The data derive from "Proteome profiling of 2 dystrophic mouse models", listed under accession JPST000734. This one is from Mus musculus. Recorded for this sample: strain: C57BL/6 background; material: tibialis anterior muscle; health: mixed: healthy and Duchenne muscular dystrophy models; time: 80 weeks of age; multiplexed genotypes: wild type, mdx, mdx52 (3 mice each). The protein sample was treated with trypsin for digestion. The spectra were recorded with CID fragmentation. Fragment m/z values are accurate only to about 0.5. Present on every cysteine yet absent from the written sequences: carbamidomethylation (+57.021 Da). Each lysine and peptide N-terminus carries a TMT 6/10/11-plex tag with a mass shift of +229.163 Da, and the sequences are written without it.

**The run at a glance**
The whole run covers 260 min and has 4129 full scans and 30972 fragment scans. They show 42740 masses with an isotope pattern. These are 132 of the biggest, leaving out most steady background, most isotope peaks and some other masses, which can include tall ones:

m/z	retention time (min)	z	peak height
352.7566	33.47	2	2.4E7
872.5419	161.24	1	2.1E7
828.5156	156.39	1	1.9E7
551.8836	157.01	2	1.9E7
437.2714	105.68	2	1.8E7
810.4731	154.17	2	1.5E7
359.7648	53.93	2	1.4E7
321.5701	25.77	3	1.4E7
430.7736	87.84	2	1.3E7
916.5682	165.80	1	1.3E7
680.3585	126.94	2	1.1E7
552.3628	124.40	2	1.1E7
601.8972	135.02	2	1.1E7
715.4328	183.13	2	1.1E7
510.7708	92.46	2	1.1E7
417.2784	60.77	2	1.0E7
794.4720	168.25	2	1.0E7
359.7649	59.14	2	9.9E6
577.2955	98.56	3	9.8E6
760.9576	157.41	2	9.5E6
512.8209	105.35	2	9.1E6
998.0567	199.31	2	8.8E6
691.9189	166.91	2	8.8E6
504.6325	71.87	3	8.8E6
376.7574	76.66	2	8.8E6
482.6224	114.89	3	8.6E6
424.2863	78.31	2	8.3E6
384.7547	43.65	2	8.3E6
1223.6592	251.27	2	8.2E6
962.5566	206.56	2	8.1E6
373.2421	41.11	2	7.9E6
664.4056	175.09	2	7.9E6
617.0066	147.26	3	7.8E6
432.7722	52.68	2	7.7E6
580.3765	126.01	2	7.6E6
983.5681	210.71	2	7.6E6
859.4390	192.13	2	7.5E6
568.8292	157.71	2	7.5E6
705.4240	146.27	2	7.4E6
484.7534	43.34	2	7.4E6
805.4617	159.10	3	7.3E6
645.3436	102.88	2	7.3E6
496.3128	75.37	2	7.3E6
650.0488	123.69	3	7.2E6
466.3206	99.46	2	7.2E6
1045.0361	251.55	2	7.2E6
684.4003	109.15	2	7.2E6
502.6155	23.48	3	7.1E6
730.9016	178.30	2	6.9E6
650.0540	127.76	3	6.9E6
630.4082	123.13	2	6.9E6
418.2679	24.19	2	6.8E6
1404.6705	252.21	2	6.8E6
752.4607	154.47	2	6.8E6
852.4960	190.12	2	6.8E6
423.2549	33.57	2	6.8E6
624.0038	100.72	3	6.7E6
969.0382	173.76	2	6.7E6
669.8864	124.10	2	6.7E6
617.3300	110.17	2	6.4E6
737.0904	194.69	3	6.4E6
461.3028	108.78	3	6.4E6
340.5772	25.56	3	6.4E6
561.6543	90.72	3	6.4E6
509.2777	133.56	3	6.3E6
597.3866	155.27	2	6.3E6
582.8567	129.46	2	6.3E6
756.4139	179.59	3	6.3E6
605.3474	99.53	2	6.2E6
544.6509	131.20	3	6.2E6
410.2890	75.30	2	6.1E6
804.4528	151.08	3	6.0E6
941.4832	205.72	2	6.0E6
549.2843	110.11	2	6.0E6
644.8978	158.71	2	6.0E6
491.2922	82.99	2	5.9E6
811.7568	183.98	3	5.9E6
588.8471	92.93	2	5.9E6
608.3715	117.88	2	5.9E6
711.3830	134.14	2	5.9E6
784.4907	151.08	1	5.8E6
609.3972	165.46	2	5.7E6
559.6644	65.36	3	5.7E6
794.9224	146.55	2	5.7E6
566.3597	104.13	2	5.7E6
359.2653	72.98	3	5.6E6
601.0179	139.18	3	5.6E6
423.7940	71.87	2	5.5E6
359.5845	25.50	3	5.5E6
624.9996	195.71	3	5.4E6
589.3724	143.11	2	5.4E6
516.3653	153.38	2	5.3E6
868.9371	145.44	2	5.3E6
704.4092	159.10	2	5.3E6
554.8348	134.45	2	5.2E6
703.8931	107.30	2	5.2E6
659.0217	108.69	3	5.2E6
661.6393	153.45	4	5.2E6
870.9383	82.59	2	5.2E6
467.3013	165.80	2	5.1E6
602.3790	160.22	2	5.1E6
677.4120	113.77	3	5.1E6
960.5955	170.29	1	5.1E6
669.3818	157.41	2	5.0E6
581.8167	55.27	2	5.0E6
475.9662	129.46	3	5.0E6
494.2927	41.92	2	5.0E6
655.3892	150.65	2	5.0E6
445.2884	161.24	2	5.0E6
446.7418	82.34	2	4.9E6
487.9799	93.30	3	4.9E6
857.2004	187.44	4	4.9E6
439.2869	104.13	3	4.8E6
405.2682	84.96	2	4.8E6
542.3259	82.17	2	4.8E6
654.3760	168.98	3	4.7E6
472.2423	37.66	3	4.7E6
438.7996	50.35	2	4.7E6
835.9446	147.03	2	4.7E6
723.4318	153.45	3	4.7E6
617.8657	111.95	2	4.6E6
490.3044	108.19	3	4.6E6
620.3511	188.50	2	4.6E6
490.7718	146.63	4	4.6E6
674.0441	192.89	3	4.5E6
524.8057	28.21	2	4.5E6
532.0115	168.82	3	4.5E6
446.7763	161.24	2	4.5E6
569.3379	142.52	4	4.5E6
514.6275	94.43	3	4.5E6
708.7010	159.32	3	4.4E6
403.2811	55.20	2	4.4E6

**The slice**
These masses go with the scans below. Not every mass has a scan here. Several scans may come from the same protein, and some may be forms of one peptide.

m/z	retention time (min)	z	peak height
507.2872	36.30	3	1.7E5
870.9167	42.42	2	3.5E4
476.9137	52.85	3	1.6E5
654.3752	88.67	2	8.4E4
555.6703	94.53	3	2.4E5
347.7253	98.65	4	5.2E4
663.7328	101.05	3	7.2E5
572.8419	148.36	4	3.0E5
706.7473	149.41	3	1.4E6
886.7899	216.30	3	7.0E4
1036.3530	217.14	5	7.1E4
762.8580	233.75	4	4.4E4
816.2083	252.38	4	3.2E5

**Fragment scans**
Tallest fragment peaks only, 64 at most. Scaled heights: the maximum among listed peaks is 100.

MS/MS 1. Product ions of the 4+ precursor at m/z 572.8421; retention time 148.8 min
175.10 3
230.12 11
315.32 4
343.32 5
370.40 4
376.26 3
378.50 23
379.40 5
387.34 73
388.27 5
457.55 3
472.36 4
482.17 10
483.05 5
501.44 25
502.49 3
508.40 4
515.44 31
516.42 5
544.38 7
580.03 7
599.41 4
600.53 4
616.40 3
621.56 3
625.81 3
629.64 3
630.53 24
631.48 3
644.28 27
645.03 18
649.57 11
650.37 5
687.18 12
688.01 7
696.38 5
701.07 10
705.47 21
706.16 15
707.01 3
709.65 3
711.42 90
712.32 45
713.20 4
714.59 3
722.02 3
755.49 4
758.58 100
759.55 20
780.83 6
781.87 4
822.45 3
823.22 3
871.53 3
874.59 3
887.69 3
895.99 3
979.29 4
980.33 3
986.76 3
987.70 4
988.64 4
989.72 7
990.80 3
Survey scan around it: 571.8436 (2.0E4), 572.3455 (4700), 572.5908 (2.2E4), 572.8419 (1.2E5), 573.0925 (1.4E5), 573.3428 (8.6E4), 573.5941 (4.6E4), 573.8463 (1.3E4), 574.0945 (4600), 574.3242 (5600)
Matched peaks:
175.10 → y1
315.32 → a1
343.32 → b1
387.34 → y4(2+)
501.44 → y6(2+)
515.44 → b5(2+)
580.03 → b6(2+)
630.53 → y8(2+)
644.28 → b7(2+)
649.57 → y12(3+)
701.07 → b8(2+)
705.47 → b12(3+)
758.58 → b9(2+)
822.45 → b10(2+)
871.53 → y5-17
Possible sequences:
* IAE[Methyl]KDEEIDQLKR (80%)
* something else (20%)
Protein: Myosin-4 (Myh4, Q5SX39) (or a close relative), if the peptide is right

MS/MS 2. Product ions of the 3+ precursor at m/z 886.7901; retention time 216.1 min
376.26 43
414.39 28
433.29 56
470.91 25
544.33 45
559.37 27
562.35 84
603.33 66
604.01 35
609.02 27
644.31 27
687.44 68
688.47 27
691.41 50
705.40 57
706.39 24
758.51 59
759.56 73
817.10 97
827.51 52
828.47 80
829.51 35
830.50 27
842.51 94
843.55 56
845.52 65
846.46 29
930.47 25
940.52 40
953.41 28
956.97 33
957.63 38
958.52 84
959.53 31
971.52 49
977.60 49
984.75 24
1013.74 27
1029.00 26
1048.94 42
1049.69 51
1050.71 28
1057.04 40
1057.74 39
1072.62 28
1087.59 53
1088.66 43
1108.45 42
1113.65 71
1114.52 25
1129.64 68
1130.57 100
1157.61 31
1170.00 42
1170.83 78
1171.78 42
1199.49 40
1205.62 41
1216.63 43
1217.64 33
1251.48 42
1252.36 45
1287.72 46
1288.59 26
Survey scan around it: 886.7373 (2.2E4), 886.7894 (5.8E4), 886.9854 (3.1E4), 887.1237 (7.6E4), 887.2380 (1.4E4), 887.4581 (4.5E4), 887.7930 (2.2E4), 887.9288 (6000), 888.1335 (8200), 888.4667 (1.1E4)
Matched peaks:
376.26 → y1
433.29 → y2
559.37 → b3
562.35 → y3
609.02 → b9(2+)
644.31 → b10(2+)
687.44 → b4
688.47 → b4 isotope
705.40 → y4
706.39 → y4 isotope
758.51 → b5
827.51 → b6-18
842.51 → y5
843.55 → y5 isotope
845.52 → b6
846.46 → b6 isotope
930.47 → a7
940.52 → b7-18
958.52 → b7
959.53 → b7 isotope
971.52 → y6
977.60 → b16(2+)
1048.94 → b17(2+)
1087.59 → b8
1088.66 → b8 isotope
1113.65 → b18(2+)
1216.63 → b9
1217.64 → b9 isotope
1287.72 → b10
1288.59 → b10 isotope
Possible sequences:
* SELQASLEEAEASLEHE[Methyl]EGK (50%)
* SELQASLEEAEASLE[Methyl]HEEGK (25%)
* SELQASLEEAE[Methyl]ASLEHEEGK (15%)
* something else (10%)
Same sequence; the site is what is uncertain.
Protein: Myosin-4 (Myh4, Q5SX39)

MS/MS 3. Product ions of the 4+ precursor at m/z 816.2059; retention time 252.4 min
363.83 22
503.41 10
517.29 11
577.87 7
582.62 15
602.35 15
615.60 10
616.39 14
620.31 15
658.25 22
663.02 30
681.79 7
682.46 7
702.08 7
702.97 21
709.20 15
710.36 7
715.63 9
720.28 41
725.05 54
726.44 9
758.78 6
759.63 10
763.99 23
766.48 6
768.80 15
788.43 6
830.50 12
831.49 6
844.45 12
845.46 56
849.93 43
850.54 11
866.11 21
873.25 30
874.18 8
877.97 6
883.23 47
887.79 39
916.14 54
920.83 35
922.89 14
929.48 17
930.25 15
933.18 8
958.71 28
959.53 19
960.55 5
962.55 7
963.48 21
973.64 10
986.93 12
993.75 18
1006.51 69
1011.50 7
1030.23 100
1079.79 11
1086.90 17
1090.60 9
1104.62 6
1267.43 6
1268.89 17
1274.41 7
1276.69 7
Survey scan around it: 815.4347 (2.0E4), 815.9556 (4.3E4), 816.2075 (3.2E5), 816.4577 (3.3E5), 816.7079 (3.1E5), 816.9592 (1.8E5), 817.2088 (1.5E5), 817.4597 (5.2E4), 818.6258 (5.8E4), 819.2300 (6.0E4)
Matched peaks: -
Possible sequences: unknown

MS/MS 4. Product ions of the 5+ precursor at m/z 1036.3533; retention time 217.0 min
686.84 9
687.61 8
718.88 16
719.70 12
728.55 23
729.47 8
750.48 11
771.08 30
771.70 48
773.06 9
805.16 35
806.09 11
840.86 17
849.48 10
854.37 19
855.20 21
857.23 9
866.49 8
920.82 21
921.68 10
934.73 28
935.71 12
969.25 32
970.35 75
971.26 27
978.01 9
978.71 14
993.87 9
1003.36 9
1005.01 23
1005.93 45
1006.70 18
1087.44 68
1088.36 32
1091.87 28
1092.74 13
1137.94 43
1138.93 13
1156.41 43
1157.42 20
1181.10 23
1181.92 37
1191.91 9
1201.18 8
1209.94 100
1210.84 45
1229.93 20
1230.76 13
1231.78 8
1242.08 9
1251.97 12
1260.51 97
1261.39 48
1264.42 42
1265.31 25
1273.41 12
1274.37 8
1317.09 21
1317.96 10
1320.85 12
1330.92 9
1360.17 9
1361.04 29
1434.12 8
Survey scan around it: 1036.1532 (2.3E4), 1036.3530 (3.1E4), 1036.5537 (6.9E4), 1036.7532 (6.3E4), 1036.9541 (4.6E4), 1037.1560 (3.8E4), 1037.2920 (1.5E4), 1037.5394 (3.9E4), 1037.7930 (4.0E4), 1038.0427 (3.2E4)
Matched peaks:
718.88 → b8(2+)
728.55 → y4
729.47 → y4 isotope
750.48 → b4
805.16 → b10(2+)
934.73 → b12(2+)
978.01 → b13(2+)
1091.87 → b15(2+)
1156.41 → b16(2+)
1181.92 → y17(2+)
1260.51 → y19(2+)
1273.41 → b18(2+)
1317.09 → y20(2+)
1320.85 → b19-18(2+)
1361.04 → y21(2+)
1434.12 → y22(2+)
Possible sequences:
* M[Oxidation]FIIDKVDGDVCSLNEFSITGSTYAPEGEVLKN[Deamidated]DKPVR (30%)
* M[Oxidation]FIIDKVDGDVCSLNEFSITGSTYAPEGEVLKNDKPVR as its M+1 isotope (30%)
* M[Oxidation]FIIDKVDGDVCSLN[Deamidated]EFSITGSTYAPEGEVLKNDKPVR (25%)
* something else (15%)
Protein: Sarcoplasmic/endoplasmic reticulum calcium ATPase 1 (Atp2a1, Q8R429)

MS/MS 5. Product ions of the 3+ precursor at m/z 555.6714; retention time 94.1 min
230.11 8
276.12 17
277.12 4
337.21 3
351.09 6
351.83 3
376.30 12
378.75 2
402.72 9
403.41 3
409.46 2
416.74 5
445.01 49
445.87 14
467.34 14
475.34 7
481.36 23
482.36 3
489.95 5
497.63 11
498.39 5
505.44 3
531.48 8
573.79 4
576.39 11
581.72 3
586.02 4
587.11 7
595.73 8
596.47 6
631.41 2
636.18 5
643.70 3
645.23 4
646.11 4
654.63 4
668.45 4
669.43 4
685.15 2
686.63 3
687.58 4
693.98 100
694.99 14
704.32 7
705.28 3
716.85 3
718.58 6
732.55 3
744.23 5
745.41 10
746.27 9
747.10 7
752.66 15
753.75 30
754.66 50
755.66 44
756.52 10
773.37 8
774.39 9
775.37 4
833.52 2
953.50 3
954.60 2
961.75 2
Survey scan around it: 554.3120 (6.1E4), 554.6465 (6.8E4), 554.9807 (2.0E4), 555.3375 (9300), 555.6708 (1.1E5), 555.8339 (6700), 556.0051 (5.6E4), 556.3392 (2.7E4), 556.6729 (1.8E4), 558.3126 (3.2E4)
Matched peaks:
376.30 → y1
475.34 → y2
481.36 → b4(2+)
576.39 → y3
704.32 → y4
705.28 → y4 isotope
833.52 → y5
Possible sequences:
* KNMEQTVK (90%)
Protein: Myosin-4 (Myh4, Q5SX39) (or a close relative)

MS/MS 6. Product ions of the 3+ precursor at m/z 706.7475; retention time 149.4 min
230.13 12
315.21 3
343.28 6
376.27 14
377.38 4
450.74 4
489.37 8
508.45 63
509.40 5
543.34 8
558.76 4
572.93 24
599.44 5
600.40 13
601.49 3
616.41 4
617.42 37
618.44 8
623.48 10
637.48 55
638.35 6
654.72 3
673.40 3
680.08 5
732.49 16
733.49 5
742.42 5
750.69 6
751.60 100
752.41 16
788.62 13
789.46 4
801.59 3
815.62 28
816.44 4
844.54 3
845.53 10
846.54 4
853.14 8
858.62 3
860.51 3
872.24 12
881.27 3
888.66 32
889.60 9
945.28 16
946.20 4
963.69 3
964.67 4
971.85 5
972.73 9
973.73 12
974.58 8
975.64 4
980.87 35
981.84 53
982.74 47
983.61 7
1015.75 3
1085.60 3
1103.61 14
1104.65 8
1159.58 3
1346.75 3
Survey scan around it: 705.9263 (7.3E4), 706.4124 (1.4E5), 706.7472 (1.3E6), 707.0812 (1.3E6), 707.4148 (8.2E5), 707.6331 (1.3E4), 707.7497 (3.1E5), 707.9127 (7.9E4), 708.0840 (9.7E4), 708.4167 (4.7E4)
Matched peaks:
315.21 → a1
343.28 → b1
376.27 → y1
377.38 → y1 isotope
450.74 → b4(2+)
489.37 → y2
508.45 → b5(2+)
543.34 → b3
572.93 → b6(2+)
599.44 → y3-18
600.40 → y3-17
601.49 → y3-17 isotope
617.42 → y3
618.44 → y3 isotope
637.48 → b7(2+)
732.49 → y4
733.49 → y4 isotope
742.42 → b9-18(2+)
751.60 → b9(2+)
788.62 → y9(2+)
815.62 → b10(2+)
845.53 → y5
846.54 → y5 isotope
853.14 → y10(2+)
872.24 → b11(2+)
888.66 → y11(2+)
1015.75 → b5
1085.60 → y7-18
1103.61 → y7
1104.65 → y7 isotope
Possible sequences:
* IAEKDEEIDQLK (99%)
Protein: Myosin-4 (Myh4, Q5SX39) (or a close relative)

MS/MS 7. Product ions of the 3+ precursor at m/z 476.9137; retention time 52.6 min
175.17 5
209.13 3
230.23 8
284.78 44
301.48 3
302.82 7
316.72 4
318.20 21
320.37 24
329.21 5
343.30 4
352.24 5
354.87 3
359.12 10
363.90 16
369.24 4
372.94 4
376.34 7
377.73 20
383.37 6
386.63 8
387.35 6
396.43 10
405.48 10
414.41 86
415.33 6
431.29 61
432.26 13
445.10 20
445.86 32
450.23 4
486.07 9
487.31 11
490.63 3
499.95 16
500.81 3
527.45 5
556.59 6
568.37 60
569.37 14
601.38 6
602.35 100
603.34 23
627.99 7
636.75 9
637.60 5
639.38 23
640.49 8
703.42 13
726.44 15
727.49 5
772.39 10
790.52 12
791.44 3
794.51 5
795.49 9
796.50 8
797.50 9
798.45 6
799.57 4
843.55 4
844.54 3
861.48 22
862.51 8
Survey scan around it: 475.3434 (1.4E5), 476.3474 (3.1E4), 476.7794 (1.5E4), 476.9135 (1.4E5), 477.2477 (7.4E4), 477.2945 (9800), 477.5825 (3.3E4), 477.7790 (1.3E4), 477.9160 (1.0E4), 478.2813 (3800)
Matched peaks:
175.17 → y1
284.78 → y4(2+)
318.20 → y2
320.37 → y5(2+)
359.12 → b1
363.90 → y6(2+)
414.41 → y7(2+)
431.29 → y3
432.26 → y3 isotope
487.31 → b2
499.95 → b7(2+)
568.37 → y4
569.37 → y4 isotope
602.35 → b3
603.34 → b3 isotope
627.99 → b9(2+)
639.38 → y5
640.49 → y5 isotope
703.42 → b4
726.44 → y6
727.49 → y6 isotope
772.39 → b5-18
790.52 → b5
791.44 → b5 isotope
861.48 → b6
862.51 → b6 isotope
Possible sequences:
* EQDTSAHLE[Methyl]R (90%)
Protein: Myosin-4 (Myh4, Q5SX39) (or a close relative)

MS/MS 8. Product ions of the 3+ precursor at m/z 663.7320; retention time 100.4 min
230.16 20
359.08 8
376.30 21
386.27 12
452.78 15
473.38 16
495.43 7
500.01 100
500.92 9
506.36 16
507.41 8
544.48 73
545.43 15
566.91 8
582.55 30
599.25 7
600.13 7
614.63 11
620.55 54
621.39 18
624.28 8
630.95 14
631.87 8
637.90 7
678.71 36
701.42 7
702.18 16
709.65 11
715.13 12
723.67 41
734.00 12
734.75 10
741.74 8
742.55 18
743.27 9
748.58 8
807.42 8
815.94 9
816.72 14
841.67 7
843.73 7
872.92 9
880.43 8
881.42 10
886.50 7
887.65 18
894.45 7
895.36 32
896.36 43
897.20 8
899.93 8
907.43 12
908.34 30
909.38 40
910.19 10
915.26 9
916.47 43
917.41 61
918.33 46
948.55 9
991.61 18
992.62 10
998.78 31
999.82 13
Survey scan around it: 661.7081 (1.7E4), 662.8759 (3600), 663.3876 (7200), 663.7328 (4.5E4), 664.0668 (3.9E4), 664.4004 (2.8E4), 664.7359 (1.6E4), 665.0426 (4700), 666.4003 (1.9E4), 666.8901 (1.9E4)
Matched peaks: -
Possible sequences: no reliable match

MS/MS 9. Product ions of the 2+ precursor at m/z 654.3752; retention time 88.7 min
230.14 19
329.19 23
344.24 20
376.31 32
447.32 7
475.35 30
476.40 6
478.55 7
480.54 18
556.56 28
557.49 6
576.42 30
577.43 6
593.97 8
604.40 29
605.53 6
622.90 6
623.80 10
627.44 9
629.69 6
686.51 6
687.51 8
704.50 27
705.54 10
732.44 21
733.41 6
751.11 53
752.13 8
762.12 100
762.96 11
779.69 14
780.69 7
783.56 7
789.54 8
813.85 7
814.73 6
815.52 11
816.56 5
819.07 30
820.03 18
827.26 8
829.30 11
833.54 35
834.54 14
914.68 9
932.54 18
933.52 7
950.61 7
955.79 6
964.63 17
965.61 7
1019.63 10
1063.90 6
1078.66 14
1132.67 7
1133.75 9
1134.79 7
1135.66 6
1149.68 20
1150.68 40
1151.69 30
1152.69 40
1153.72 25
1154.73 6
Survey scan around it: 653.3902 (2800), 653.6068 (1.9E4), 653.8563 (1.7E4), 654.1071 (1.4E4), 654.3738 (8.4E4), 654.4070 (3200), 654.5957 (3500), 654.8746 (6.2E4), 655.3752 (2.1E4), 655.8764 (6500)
Relative to scan 5, this peptide measures about 357.26 Da lighter. Shared peaks include scan 5's y1, y3, y4 and y5.
Matched peaks:
344.24 → b1
376.31 → y1
447.32 → a2
475.35 → b2 or y2
576.42 → y3
577.43 → y3 isotope
604.40 → b3
605.53 → b3 isotope
686.51 → y4-18
687.51 → y4-17
704.50 → y4
705.54 → y4 isotope
732.44 → b4
733.41 → b4 isotope
815.52 → y5-18 or b5-18
833.54 → y5
834.54 → y5 isotope
932.54 → b6
933.52 → b6 isotope
964.63 → y6
965.61 → y6 isotope
Possible sequences:
* NMEQTVK (99%)
Protein: Myosin-4 (Myh4, Q5SX39) (or a close relative)

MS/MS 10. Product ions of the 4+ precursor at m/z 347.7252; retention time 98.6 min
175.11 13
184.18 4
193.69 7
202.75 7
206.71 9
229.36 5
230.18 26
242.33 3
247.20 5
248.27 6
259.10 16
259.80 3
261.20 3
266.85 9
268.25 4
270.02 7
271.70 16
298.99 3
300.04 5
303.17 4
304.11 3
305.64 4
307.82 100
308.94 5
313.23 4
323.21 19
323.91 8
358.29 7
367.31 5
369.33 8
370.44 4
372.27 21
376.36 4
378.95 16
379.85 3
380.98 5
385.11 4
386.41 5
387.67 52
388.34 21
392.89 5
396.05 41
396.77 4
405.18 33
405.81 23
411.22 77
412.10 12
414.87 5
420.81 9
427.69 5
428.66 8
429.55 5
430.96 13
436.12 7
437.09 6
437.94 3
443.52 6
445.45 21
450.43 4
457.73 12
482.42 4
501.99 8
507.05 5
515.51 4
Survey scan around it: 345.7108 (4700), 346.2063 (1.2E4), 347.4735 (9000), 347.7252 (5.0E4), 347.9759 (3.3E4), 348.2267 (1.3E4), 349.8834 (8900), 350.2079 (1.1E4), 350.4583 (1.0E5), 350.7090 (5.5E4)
Matched peaks:
175.11 → y1
259.10 → y4(3+)
266.85 → y2(2+)
307.82 → b3(2+)
323.21 → y3(2+)
372.27 → b4(2+)
387.67 → y4(2+)
445.45 → y5(2+)
Possible sequences:
* RLDELKR (99%)
Protein: ATP synthase F(0) complex subunit e, mitochondrial (Atp5me, Q06185) (or a close relative)

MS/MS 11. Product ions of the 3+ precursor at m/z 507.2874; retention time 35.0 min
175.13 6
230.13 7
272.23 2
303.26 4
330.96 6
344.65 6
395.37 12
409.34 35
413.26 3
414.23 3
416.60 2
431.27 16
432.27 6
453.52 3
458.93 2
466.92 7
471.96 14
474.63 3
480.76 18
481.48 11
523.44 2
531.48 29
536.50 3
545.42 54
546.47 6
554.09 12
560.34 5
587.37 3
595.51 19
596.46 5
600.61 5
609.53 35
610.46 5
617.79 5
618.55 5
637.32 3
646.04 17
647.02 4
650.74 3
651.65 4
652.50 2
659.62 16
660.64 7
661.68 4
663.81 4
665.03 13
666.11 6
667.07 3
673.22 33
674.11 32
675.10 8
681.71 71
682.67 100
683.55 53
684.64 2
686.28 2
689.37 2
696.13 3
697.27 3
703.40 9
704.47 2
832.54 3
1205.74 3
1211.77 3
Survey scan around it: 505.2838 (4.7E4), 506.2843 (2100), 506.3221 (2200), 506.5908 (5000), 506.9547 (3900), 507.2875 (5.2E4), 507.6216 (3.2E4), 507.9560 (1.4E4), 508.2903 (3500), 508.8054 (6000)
Matched peaks:
175.13 → y1
409.34 → b3(2+)
413.26 → y3-18
416.60 → y6(2+)
431.27 → y3
432.27 → y3 isotope
471.96 → b4-18(2+)
480.76 → b4(2+)
545.42 → b5(2+)
560.34 → y4
595.51 → y7(2+)
609.53 → b6(2+)
673.22 → b7(2+)
703.40 → y5
704.47 → y5 isotope
832.54 → y6
Possible sequences:
* TKEE[Methyl]EQQR (85%)
* something else (15%)
Protein: Myosin-4 (Myh4, Q5SX39) (or a close relative)

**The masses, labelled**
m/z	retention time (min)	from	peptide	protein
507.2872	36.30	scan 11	TKEE[Methyl]EQQR	Myh4 (or a close relative)
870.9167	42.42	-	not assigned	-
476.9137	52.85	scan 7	EQDTSAHLE[Methyl]R	Myh4 (or a close relative)
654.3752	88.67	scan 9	NMEQTVK	Myh4 (or a close relative)
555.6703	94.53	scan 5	KNMEQTVK	Myh4 (or a close relative)
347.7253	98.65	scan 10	RLDELKR	Atp5me (or a close relative)
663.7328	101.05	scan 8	not assigned	-
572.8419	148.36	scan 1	IAE[Methyl]KDEEIDQLKR (uncertain)	Myh4 (or a close relative), if the peptide is right
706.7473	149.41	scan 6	IAEKDEEIDQLK	Myh4 (or a close relative)
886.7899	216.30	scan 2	SELQASLEEAEASLEHE[Methyl]EGK (site uncertain)	Myh4
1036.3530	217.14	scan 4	M[Oxidation]FIIDKVDGDVCSLNEFSITGSTYAPEGEVLKN[Deamidated]DKPVR (modification uncertain)	Atp2a1
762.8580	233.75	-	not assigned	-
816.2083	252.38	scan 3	not assigned	-

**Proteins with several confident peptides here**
- Scans 2, 5, 6, 7, 9 and 11: 6 peptides of Myosin-4 (Myh4, Q5SX39). These scans cover residues 1265-1272, 1542-1561, 1580-1591, 1776-1785 and 1788-1795 of its 1939 residues. 5 of the peptides could also come from a close relative. Scan 1 may belong here too.